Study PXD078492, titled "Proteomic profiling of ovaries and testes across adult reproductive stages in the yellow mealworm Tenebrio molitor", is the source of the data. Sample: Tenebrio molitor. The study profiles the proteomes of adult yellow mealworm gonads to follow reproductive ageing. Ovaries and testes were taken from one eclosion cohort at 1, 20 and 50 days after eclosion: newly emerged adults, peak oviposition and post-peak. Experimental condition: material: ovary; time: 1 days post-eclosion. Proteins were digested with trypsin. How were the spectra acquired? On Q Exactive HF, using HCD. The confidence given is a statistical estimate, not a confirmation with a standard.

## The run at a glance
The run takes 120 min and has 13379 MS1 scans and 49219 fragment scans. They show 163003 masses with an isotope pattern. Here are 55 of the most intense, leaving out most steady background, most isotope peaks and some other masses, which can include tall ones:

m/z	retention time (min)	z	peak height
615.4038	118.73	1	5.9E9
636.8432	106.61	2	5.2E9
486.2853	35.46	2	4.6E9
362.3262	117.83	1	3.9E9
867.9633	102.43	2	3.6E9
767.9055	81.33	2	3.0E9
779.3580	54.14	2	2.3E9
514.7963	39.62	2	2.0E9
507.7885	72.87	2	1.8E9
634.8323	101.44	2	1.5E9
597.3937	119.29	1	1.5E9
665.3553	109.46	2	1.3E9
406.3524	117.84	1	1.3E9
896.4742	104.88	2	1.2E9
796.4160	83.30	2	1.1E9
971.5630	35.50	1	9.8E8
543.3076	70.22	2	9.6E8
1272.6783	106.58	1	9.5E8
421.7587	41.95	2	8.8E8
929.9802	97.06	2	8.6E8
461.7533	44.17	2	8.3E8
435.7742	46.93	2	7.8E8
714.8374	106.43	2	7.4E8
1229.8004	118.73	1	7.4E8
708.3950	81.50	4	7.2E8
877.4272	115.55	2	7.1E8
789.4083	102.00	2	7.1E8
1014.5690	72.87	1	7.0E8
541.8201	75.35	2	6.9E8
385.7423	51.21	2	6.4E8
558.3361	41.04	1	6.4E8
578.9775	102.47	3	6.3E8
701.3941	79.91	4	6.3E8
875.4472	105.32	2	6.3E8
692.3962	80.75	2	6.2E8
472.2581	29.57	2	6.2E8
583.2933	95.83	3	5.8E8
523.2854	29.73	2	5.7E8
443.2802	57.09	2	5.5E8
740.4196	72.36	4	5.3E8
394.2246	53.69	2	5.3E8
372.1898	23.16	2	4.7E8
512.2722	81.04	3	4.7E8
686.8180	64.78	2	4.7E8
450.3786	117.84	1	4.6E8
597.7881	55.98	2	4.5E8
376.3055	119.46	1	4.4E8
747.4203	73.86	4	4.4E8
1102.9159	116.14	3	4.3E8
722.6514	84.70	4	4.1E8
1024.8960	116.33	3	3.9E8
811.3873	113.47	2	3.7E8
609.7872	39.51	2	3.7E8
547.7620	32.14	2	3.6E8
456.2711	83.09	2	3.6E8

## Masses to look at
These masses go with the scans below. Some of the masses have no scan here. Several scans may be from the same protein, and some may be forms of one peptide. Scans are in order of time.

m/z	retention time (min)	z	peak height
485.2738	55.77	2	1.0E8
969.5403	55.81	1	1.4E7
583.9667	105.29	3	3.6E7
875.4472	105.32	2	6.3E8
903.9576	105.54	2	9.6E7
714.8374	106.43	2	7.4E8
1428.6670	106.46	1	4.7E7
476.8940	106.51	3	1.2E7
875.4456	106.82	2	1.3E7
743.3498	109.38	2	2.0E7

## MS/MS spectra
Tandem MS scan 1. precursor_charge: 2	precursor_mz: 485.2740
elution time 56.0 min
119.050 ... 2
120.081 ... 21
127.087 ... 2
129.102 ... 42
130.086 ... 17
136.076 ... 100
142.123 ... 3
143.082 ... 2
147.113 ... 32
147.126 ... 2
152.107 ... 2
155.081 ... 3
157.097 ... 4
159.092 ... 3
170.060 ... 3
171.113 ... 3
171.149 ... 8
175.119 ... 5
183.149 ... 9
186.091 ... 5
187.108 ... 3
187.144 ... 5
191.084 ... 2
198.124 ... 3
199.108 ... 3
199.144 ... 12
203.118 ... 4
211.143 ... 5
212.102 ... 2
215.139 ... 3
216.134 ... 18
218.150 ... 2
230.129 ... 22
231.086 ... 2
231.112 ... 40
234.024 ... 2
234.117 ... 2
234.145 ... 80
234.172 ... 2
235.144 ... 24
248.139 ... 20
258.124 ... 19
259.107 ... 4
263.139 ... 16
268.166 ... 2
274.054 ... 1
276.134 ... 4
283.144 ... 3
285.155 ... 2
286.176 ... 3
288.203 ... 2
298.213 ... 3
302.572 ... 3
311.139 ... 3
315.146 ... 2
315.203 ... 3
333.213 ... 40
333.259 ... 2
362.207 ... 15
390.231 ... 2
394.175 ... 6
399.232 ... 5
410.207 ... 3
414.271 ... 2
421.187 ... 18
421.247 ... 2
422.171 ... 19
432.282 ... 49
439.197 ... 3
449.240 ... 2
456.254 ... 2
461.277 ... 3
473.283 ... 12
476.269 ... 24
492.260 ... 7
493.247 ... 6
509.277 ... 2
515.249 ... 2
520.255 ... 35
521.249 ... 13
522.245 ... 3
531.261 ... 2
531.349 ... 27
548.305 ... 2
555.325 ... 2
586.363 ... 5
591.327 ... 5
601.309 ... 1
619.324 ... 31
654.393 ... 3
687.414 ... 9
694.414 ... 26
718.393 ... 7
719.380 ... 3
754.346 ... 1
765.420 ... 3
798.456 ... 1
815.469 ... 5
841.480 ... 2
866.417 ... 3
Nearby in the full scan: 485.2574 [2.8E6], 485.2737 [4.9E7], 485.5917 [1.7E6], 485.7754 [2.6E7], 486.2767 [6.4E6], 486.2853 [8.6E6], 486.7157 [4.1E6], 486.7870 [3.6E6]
Assignment: QFYVVVSK (prob. 99%)
Protein: Uncharacterized protein (GEV33_014427, A0A8J6H608)
Fragment ions:
147.11 y1+
234.15 y2+
333.21 y3+
432.28 y4+
531.35 y5+
694.41 y6+
841.48 y7+
421.25 y7++
276.13 b2+
439.20 b3+
129.10 y1-H2O+
130.09 y1-NH3+
216.13 y2-H2O+
315.20 y3-H2O+
414.27 y4-H2O+
258.12 b2-H2O+
259.11 b2-NH3+
421.19 b3-H2O+
422.17 b3-NH3+
520.26 b4-H2O+
619.32 b5-H2O+
718.39 b6-H2O+
719.38 b6-NH3+
248.14 a2+
476.27 precursor-H2O++
171.15 internal-VV-CO
187.11 internal-VS
199.14 internal-VV
235.14 internal-YV-CO
263.14 internal-YV
268.17 internal-VVS-H2O
283.14 internal-FY-CO
286.18 internal-VVS
298.21 internal-VVV
311.14 internal-FY
362.21 internal-YVV
410.21 internal-FYV
461.28 internal-YVVV
509.28 internal-FYVV
120.08 imm F
136.08 imm Y

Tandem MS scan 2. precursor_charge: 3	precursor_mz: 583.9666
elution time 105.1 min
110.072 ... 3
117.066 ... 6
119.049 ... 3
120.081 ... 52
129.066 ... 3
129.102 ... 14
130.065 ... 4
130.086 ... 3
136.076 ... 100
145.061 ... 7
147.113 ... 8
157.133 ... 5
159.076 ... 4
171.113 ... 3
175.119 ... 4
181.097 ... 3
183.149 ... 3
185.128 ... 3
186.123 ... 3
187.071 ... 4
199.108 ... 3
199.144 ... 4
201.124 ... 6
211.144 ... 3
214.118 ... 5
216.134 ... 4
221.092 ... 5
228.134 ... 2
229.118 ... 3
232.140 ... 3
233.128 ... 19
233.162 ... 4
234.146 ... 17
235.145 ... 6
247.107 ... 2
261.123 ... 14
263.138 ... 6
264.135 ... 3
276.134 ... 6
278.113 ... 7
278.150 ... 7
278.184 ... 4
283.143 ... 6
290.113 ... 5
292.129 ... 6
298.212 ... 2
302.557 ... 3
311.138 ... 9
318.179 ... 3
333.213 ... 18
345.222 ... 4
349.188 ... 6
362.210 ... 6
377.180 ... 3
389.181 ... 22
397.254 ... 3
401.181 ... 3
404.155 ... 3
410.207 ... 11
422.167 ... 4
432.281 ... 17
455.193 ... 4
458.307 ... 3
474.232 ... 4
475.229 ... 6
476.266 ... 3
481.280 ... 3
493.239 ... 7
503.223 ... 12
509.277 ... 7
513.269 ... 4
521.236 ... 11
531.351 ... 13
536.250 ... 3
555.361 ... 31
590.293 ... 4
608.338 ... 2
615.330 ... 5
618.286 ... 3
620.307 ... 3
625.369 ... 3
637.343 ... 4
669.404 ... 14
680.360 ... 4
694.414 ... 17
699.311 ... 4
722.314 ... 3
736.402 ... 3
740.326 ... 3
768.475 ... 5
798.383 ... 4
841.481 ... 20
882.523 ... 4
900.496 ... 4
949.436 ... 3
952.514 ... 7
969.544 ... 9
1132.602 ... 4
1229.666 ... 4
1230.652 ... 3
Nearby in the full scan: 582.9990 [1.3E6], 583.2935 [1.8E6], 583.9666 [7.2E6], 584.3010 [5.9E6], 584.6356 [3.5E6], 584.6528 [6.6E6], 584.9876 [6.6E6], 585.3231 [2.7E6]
Against scan 1, the neutral mass is about 780.34 Da heavier. Shared peaks include scan 1's y1+, y2+, y3+, y4+, y5+, y6+ and y7+.
Assignment: GSYGGVPYQFYVVVSK (prob. 99%)
Protein: Uncharacterized protein (GEV33_014427, A0A8J6H608)
Fragment ions:
147.11 y1+
234.15 y2+
333.21 y3+
432.28 y4+
531.35 y5+
694.41 y6+
841.48 y7+
969.54 y8+
1132.60 y9+
1229.67 y10+
615.33 y10++
145.06 b2+
422.17 b5+
521.24 b6+
618.29 b7+
129.10 y1-H2O+
130.09 y1-NH3+
216.13 y2-H2O+
952.51 y8-NH3+
476.27 y8-H2O++
290.11 b3-H2O+
404.16 b5-H2O+
503.22 b6-H2O+
117.07 a2+
493.24 a6+
590.29 a7+
199.14 internal-VV
214.12 internal-GGV
221.09 internal-YG
233.13 internal-PY-CO
235.15 internal-YV-CO
261.12 internal-PY
263.14 internal-YV
264.14 internal-YQ-CO
276.13 internal-QF
278.11 internal-YGG
283.14 internal-FY-CO
292.13 internal-YQ
298.21 internal-VVV
311.14 internal-FY
362.21 internal-YVV
377.18 internal-YGGV
389.18 internal-PYQ
410.21 internal-FYV
509.28 internal-FYVV
536.25 internal-PYQF
699.31 internal-PYQFY
798.38 internal-PYQFYV
120.08 imm F
136.08 imm Y

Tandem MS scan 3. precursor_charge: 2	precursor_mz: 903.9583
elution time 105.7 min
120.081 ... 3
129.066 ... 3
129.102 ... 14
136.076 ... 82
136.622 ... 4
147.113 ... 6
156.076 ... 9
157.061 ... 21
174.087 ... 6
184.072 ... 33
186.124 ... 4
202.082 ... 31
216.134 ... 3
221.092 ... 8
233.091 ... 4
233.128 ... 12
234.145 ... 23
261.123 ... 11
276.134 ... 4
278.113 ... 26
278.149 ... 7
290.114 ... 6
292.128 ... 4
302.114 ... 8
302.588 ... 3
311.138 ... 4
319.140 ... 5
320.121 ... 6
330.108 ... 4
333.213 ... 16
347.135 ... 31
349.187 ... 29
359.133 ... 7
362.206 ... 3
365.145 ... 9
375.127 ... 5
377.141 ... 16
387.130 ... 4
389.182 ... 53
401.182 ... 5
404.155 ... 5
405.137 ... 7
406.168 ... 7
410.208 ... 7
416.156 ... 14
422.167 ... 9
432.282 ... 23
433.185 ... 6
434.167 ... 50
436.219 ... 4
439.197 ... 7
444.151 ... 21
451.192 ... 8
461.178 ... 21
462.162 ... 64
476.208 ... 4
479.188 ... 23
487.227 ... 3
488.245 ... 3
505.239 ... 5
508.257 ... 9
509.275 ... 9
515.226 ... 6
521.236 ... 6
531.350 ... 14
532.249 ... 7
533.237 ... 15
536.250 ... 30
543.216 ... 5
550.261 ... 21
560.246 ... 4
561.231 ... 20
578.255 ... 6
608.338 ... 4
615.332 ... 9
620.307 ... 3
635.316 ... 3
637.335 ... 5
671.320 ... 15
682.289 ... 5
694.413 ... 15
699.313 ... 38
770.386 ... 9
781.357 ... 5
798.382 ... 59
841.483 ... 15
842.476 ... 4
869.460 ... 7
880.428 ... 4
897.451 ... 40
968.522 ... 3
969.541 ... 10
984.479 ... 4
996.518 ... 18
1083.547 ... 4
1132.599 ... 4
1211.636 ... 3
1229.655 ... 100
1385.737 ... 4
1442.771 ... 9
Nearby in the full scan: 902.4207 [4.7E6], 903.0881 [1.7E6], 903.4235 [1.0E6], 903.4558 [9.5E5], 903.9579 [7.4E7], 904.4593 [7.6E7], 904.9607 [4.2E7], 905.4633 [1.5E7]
Assignment: unassigned

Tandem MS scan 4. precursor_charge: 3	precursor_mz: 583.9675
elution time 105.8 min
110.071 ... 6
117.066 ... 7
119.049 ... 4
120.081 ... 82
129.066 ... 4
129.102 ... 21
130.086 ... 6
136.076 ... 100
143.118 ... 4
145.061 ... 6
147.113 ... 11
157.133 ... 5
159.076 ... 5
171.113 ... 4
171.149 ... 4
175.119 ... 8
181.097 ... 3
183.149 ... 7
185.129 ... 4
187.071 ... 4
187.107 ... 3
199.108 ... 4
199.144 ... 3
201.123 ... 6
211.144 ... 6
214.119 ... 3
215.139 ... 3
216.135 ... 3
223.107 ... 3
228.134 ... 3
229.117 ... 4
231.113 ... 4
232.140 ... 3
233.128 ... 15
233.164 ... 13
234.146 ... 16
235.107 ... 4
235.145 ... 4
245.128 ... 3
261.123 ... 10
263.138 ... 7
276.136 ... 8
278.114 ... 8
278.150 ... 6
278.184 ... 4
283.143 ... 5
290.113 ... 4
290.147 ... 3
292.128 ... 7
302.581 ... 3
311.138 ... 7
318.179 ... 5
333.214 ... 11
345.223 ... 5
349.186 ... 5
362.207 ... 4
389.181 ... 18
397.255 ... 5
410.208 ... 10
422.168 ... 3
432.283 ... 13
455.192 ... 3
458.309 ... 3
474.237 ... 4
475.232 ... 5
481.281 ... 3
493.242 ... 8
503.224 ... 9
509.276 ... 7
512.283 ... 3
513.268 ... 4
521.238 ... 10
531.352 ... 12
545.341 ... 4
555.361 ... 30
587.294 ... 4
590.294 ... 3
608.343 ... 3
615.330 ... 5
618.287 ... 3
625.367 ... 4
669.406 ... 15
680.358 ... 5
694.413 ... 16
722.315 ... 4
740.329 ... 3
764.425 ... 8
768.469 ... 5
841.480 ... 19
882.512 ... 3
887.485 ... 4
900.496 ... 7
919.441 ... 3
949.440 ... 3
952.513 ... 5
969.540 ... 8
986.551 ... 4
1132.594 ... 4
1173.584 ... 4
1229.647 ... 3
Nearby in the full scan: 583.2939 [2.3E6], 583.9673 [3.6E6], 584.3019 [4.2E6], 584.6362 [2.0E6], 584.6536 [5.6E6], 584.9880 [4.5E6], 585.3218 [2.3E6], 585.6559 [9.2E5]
The same precursor as scan 2. Shared peaks include that scan's y4+, y5+, y6+, y7+, y8+, y9+, y10+ and y10++.
Assignment: GSYGGVPYQFYVVVSK (prob. 99%)
Protein: Uncharacterized protein (GEV33_014427, A0A8J6H608)
Fragment ions:
147.11 y1+
234.15 y2+
333.21 y3+
432.28 y4+
531.35 y5+
694.41 y6+
841.48 y7+
969.54 y8+
1132.59 y9+
1229.65 y10+
615.33 y10++
145.06 b2+
422.17 b5+
521.24 b6+
618.29 b7+
129.10 y1-H2O+
130.09 y1-NH3+
216.14 y2-H2O+
952.51 y8-NH3+
290.11 b3-H2O+
503.22 b6-H2O+
117.07 a2+
493.24 a6+
590.29 a7+
171.15 internal-VV-CO
187.11 internal-VS
199.14 internal-VV
214.12 internal-GGV
233.13 internal-PY-CO
235.15 internal-YV-CO
261.12 internal-PY
263.14 internal-YV
276.14 internal-QF
278.11 internal-YGG
283.14 internal-FY-CO
292.13 internal-YQ
311.14 internal-FY
362.21 internal-YVV
389.18 internal-PYQ
410.21 internal-FYV
509.28 internal-FYVV
120.08 imm F
136.08 imm Y

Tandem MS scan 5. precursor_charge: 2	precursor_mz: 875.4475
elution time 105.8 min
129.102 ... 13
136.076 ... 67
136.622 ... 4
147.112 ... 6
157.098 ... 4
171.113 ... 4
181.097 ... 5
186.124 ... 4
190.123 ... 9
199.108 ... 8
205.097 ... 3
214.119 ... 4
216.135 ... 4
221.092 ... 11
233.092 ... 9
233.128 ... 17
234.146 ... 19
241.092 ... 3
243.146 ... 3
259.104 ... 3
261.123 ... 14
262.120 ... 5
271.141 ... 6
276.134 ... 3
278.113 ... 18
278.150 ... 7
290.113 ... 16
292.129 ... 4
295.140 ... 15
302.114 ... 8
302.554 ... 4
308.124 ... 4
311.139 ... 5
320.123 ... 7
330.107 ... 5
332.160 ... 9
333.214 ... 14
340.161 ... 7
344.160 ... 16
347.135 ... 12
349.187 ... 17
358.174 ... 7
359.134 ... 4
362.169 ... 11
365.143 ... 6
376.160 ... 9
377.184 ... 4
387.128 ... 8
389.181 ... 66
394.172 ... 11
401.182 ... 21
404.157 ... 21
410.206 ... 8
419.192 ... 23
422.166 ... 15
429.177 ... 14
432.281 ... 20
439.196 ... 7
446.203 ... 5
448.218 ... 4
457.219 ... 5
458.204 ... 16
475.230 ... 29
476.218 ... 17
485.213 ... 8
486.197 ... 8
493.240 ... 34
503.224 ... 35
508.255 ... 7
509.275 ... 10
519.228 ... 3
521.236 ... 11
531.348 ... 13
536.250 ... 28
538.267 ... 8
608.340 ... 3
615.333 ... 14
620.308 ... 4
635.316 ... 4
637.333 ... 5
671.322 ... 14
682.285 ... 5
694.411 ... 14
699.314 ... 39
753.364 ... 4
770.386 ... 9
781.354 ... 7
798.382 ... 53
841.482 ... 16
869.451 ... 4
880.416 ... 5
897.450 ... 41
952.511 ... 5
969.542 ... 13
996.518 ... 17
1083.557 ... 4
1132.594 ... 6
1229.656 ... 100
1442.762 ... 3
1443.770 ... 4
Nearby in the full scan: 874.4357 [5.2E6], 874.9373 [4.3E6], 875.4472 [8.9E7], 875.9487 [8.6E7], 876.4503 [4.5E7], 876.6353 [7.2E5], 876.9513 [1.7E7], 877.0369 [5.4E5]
The same neutral mass as scan 4, in a different charge state and at about the same time. Recurring here: scan 4's y4+, y5+, y6+, y7+, y8+, y9+, y10+ and y10++.
Assignment: GSYGGVPYQFYVVVSK (prob. 99%)
Protein: Uncharacterized protein (GEV33_014427, A0A8J6H608)
Fragment ions:
147.11 y1+
234.15 y2+
333.21 y3+
432.28 y4+
531.35 y5+
694.41 y6+
841.48 y7+
969.54 y8+
1132.59 y9+
1229.66 y10+
615.33 y10++
1442.76 y13+
308.12 b3+
365.14 b4+
422.17 b5+
521.24 b6+
781.35 b8+
129.10 y1-H2O+
216.14 y2-H2O+
952.51 y8-NH3+
290.11 b3-H2O+
347.14 b4-H2O+
404.16 b5-H2O+
503.22 b6-H2O+
394.17 a5+
493.24 a6+
214.12 internal-GGV
278.11 internal-YGG
377.18 internal-YGGV
389.18 internal-PYQ
410.21 internal-FYV
439.20 internal-YQF
509.28 internal-FYVV
536.25 internal-PYQF
538.27 internal-QFYV
699.31 internal-PYQFY
798.38 internal-PYQFYV
136.08 imm Y
1443.77 y13+ 13C

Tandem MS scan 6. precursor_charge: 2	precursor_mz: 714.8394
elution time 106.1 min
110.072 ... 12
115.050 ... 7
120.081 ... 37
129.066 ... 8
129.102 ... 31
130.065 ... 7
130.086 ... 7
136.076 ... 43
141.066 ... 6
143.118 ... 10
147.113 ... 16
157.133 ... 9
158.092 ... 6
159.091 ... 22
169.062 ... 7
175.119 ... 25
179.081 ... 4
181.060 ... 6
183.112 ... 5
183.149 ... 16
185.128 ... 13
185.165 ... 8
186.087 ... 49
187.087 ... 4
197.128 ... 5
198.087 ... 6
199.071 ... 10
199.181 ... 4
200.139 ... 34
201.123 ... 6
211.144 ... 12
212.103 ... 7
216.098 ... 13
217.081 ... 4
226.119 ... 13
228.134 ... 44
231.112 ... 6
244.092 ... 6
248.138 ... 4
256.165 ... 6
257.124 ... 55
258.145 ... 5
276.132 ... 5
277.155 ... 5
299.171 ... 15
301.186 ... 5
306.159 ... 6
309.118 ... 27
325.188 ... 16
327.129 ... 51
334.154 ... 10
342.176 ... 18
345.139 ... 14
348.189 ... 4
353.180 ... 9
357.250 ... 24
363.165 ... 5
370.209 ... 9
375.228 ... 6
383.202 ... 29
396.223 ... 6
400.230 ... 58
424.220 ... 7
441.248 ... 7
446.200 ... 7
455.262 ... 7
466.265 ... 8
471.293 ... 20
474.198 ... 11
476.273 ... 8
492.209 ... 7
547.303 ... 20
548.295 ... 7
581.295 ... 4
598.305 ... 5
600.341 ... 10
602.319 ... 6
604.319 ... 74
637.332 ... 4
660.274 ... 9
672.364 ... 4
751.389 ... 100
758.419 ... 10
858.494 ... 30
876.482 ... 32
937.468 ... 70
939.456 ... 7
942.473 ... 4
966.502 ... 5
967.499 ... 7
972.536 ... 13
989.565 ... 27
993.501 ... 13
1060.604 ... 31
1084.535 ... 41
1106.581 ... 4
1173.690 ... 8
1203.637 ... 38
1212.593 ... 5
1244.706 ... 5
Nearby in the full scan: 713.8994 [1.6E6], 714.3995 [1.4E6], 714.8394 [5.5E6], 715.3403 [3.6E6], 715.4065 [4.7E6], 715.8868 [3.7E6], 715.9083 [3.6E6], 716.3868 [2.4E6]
Assignment: ESQFWFGFPQR (prob. 99%)
Protein: Uncharacterized protein (GEV33_014427, A0A8J6H608)
Fragment ions:
175.12 y1+
400.23 y3+
547.30 y4+
604.32 y5+
751.39 y6+
937.47 y7+
1084.54 y8+
1212.59 y9+
217.08 b2+
345.14 b3+
492.21 b4+
158.09 y1-NH3+
383.20 y3-NH3+
199.07 b2-H2O+
327.13 b3-H2O+
474.20 b4-H2O+
660.27 b5-H2O+
363.17 internal-SQF
120.08 imm F
159.09 imm W

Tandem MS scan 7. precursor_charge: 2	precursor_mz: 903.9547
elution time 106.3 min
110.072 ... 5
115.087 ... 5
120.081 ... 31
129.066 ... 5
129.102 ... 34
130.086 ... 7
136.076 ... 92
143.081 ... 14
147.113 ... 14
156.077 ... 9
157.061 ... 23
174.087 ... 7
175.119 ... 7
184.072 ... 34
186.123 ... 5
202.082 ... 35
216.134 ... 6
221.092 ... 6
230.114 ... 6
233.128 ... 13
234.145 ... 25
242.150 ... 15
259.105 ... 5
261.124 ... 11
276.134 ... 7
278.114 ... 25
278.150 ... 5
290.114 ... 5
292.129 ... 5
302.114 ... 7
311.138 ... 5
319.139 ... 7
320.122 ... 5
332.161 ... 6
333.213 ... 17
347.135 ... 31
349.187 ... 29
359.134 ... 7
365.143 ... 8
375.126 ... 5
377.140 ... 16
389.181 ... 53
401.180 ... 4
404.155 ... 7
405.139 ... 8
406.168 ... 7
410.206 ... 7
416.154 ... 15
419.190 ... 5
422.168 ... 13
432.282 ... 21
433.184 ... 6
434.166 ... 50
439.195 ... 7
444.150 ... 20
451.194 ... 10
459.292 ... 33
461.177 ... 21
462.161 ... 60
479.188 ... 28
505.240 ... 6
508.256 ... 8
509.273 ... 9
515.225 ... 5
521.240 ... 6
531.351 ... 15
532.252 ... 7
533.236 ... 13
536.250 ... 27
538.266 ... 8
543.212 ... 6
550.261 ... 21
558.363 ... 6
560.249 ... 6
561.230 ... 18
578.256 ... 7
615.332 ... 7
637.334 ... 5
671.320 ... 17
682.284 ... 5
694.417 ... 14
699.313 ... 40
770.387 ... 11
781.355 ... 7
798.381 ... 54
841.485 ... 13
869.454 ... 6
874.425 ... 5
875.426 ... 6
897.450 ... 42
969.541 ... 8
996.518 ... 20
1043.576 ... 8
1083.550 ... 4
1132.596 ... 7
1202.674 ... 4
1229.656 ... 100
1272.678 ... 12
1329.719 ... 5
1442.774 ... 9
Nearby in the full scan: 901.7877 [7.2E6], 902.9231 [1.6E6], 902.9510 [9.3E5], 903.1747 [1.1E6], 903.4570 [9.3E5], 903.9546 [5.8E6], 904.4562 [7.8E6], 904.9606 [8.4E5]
Assignment: unidentified

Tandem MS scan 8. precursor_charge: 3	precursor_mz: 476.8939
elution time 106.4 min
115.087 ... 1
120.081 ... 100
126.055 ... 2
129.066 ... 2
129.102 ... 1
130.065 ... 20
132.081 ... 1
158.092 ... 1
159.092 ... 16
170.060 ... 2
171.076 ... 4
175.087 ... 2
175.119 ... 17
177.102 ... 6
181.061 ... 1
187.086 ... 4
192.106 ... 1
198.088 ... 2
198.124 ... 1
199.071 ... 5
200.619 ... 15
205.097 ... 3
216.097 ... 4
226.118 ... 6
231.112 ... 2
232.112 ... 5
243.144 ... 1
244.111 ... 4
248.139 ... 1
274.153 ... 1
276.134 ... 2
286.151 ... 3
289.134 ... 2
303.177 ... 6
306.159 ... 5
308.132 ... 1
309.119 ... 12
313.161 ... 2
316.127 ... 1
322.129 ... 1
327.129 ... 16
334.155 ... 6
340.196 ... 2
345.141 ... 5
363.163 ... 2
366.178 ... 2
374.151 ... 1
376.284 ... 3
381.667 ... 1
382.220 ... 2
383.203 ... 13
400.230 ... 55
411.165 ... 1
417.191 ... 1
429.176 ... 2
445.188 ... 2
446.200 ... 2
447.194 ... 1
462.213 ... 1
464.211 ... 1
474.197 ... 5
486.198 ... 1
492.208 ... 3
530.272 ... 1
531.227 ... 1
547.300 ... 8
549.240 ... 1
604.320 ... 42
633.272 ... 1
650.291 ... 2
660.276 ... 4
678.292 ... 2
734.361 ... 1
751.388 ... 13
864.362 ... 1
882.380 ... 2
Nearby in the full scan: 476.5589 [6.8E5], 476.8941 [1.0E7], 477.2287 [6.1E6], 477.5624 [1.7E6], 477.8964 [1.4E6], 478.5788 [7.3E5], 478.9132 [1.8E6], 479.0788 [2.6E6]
The same neutral mass as scan 6, at another charge and at about the same time. Shared peaks include scan 6's b3+, b4+, y1+, y3+, y4+, y5+ and y6+.
Assignment: ESQFWFGFPQR (prob. 99%)
Protein: Uncharacterized protein (GEV33_014427, A0A8J6H608)
Fragment ions:
175.12 y1+
303.18 y2+
400.23 y3+
200.62 y3++
547.30 y4+
274.15 y4++
604.32 y5+
751.39 y6+
345.14 b3+
492.21 b4+
678.29 b5+
882.38 b7+
158.09 y1-NH3+
286.15 y2-NH3+
382.22 y3-H2O+
383.20 y3-NH3+
192.11 y3-NH3++
530.27 y4-NH3+
734.36 y6-NH3+
199.07 b2-H2O+
327.13 b3-H2O+
474.20 b4-H2O+
660.28 b5-H2O+
864.36 b7-H2O+
464.21 a4+
650.29 a5+
177.10 internal-FG-CO
198.09 internal-SQ-H2O
198.12 internal-PQ-CO
205.10 internal-FG
216.10 internal-SQ
226.12 internal-PQ
248.14 internal-QF-CO
276.13 internal-QF
306.16 internal-FW-CO
334.16 internal-FW
363.16 internal-SQF
462.21 internal-QFW
120.08 imm F
159.09 imm W

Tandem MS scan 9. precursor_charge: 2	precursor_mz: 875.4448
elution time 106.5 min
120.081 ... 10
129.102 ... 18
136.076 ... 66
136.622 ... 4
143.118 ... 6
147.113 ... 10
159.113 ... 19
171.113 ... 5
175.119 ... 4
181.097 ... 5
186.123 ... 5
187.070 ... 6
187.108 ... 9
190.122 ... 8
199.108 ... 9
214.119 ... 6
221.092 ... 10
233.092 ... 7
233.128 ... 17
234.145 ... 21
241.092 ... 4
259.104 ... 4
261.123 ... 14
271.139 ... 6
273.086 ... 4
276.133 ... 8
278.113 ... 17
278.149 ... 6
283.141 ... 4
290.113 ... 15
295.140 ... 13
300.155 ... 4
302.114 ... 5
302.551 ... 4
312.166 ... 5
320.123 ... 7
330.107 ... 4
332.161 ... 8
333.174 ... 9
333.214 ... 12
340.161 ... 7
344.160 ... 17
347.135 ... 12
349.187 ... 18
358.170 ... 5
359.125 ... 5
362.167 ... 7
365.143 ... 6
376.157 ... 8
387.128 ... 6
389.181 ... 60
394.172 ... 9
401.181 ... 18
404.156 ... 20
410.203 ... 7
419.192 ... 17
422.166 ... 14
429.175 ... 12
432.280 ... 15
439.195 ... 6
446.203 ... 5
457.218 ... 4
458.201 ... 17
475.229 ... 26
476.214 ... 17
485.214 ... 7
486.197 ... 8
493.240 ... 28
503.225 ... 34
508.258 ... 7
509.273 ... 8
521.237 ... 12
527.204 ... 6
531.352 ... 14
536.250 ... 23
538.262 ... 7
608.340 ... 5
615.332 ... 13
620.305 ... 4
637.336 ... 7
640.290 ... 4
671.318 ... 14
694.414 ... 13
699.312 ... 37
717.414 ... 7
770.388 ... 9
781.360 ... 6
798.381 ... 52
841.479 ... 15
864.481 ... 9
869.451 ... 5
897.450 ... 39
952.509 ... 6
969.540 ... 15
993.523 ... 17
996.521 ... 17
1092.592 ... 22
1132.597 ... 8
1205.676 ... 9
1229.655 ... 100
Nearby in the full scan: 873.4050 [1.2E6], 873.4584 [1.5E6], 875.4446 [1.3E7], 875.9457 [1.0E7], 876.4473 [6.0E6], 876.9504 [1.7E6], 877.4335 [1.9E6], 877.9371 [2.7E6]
Same neutral mass as scan 2, in a different charge state. Shared peaks include scan 2's y4+, y5+, y6+, y7+, y8+, y9+, y10+ and y10++.
Assignment: GSYGGVPYQFYVVVSK (prob. 99%)
Protein: Uncharacterized protein (GEV33_014427, A0A8J6H608)
Fragment ions:
147.11 y1+
234.15 y2+
333.21 y3+
432.28 y4+
531.35 y5+
694.41 y6+
841.48 y7+
969.54 y8+
1132.60 y9+
1229.66 y10+
615.33 y10++
365.14 b4+
422.17 b5+
521.24 b6+
781.36 b8+
129.10 y1-H2O+
952.51 y8-NH3+
290.11 b3-H2O+
347.14 b4-H2O+
404.16 b5-H2O+
503.23 b6-H2O+
394.17 a5+
493.24 a6+
214.12 internal-GGV
278.11 internal-YGG
389.18 internal-PYQ
439.20 internal-YQF
509.27 internal-FYVV
536.25 internal-PYQF
538.26 internal-QFYV
699.31 internal-PYQFY
798.38 internal-PYQFYV
120.08 imm F
136.08 imm Y

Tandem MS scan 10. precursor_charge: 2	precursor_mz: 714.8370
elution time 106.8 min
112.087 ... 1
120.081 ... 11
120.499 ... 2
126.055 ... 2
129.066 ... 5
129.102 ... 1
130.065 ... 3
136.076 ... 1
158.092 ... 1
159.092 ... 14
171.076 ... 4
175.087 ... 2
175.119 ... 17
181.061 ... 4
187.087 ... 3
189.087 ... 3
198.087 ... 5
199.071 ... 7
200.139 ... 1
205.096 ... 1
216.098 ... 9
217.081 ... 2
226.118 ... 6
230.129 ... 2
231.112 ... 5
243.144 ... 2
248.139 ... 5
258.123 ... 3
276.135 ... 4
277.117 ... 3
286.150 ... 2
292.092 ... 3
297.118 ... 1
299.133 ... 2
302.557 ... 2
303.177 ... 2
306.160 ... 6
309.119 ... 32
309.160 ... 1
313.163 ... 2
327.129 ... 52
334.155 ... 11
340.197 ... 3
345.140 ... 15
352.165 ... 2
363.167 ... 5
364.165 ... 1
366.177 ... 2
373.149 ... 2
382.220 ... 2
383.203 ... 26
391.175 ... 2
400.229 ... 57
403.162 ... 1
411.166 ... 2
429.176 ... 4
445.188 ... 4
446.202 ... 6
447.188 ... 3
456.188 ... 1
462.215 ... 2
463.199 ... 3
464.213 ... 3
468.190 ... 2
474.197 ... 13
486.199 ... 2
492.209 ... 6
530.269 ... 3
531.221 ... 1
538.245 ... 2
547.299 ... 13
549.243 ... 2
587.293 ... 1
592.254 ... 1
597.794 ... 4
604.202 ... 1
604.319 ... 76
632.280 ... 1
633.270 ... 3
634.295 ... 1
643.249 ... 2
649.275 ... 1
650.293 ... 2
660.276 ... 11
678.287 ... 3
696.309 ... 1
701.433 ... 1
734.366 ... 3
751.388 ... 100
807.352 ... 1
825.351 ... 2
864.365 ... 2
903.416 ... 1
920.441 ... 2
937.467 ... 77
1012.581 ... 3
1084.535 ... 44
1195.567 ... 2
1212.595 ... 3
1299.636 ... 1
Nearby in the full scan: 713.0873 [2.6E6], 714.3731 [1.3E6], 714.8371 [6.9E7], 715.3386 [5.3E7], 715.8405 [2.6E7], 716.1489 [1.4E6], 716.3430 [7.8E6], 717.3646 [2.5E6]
The same neutral mass as scan 8, at another charge and at about the same time. Shared peaks include scan 8's b4+, b5+, y1+, y2+, y3+, y4+, y5+ and y6+.
Assignment: ESQFWFGFPQR (prob. 99%)
Protein: Uncharacterized protein (GEV33_014427, A0A8J6H608)
Fragment ions:
175.12 y1+
303.18 y2+
400.23 y3+
547.30 y4+
604.32 y5+
751.39 y6+
937.47 y7+
1084.54 y8+
1212.60 y9+
1299.64 y10+
217.08 b2+
345.14 b3+
492.21 b4+
678.29 b5+
825.35 b6+
158.09 y1-NH3+
286.15 y2-NH3+
382.22 y3-H2O+
383.20 y3-NH3+
530.27 y4-NH3+
587.29 y5-NH3+
734.37 y6-NH3+
920.44 y7-NH3+
1195.57 y9-NH3+
199.07 b2-H2O+
327.13 b3-H2O+
474.20 b4-H2O+
660.28 b5-H2O+
807.35 b6-H2O+
864.37 b7-H2O+
189.09 a2+
464.21 a4+
650.29 a5+
198.09 internal-SQ-H2O
205.10 internal-FG
216.10 internal-SQ
226.12 internal-PQ
248.14 internal-QF-CO
276.14 internal-QF
306.16 internal-FW-CO
334.16 internal-FW
352.17 internal-FGF
363.17 internal-SQF
391.18 internal-WFG
462.22 internal-QFW
538.25 internal-FWFG
549.24 internal-SQFW
112.09 imm R-NH3
120.08 imm F
159.09 imm W

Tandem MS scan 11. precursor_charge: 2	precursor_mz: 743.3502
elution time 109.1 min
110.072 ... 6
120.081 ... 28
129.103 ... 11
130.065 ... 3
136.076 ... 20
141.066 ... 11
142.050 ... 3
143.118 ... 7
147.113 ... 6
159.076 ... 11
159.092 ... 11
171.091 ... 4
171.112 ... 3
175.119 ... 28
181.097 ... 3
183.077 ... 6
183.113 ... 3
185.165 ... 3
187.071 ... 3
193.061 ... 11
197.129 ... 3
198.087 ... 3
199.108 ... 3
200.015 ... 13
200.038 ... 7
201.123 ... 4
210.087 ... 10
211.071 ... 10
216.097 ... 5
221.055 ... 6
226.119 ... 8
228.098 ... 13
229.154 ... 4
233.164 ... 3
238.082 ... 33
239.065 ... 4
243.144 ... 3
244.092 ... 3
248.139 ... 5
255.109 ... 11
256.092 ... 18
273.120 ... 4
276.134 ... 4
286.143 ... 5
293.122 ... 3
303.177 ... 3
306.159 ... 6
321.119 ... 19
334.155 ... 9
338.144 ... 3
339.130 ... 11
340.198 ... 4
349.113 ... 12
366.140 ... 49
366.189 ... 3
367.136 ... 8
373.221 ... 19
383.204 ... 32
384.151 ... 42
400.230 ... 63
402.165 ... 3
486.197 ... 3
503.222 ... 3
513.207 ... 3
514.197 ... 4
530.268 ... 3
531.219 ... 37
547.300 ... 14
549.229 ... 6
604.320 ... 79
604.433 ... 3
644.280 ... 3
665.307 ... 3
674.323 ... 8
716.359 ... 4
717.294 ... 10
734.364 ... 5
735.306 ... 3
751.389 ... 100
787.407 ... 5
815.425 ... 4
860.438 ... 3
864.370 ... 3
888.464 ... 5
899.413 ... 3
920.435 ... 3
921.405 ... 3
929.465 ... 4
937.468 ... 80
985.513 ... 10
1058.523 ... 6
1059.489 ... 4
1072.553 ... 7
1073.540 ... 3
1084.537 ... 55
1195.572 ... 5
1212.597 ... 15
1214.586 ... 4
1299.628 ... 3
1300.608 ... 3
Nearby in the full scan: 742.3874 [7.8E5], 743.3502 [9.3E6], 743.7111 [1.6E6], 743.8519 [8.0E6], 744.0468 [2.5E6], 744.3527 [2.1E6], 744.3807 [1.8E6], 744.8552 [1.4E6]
Relative to scan 6, this peptide measures about 57.02 Da heavier. The peaks in common include scan 6's y1+, y3+, y4+, y5+, y6+, y7+, y8+ and y9+. Moved by the same mass: that scan's b3+ to 402.17, b4+ to 549.23.
Assignment: (cam)-ESQFWFGFPQR (prob. 65%) or E(cam)SQFWFGFPQR (prob. 20%)
The doubt is over which residue is modified.
Protein: Uncharacterized protein (GEV33_014427, A0A8J6H608)
Fragment ions (top candidate):
175.12 y1+
303.18 y2+
400.23 y3+
547.30 y4+
604.32 y5+
751.39 y6+
937.47 y7+
1084.54 y8+
1212.60 y9+
1299.63 y10+
187.07 b1+
402.17 b3+
549.23 b4+
735.31 b5+
383.20 y3-NH3+
530.27 y4-NH3+
734.36 y6-NH3+
920.44 y7-NH3+
1195.57 y9-NH3+
256.09 b2-H2O+
384.15 b3-H2O+
531.22 b4-H2O+
717.29 b5-H2O+
864.37 b6-H2O+
159.08 a1+
198.09 internal-SQ-H2O
216.10 internal-SQ
226.12 internal-PQ
248.14 internal-QF-CO
276.13 internal-QF
306.16 internal-FW-CO
334.16 internal-FW
120.08 imm F
159.09 imm W

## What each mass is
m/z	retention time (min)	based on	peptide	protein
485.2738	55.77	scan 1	QFYVVVSK	Uncharacterized protein (A0A8J6H608)
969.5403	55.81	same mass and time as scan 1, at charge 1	QFYVVVSK	Uncharacterized protein (A0A8J6H608)
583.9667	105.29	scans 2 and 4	GSYGGVPYQFYVVVSK	Uncharacterized protein (A0A8J6H608)
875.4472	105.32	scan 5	GSYGGVPYQFYVVVSK	Uncharacterized protein (A0A8J6H608)
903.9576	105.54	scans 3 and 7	no label	-
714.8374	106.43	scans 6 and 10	ESQFWFGFPQR	Uncharacterized protein (A0A8J6H608)
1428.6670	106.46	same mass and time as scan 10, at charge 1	ESQFWFGFPQR	Uncharacterized protein (A0A8J6H608)
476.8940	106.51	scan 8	ESQFWFGFPQR	Uncharacterized protein (A0A8J6H608)
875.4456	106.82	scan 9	GSYGGVPYQFYVVVSK	Uncharacterized protein (A0A8J6H608)
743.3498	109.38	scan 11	(cam)-ESQFWFGFPQR (site uncertain)	Uncharacterized protein (A0A8J6H608)

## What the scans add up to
- Scans 1, 2, 4, 5, 6, 8, 9, 10 and 11: 3 peptides of Uncharacterized protein (GEV33_014427, A0A8J6H608). These scans cover residues 598-608 and 614-629 of its 915 residues.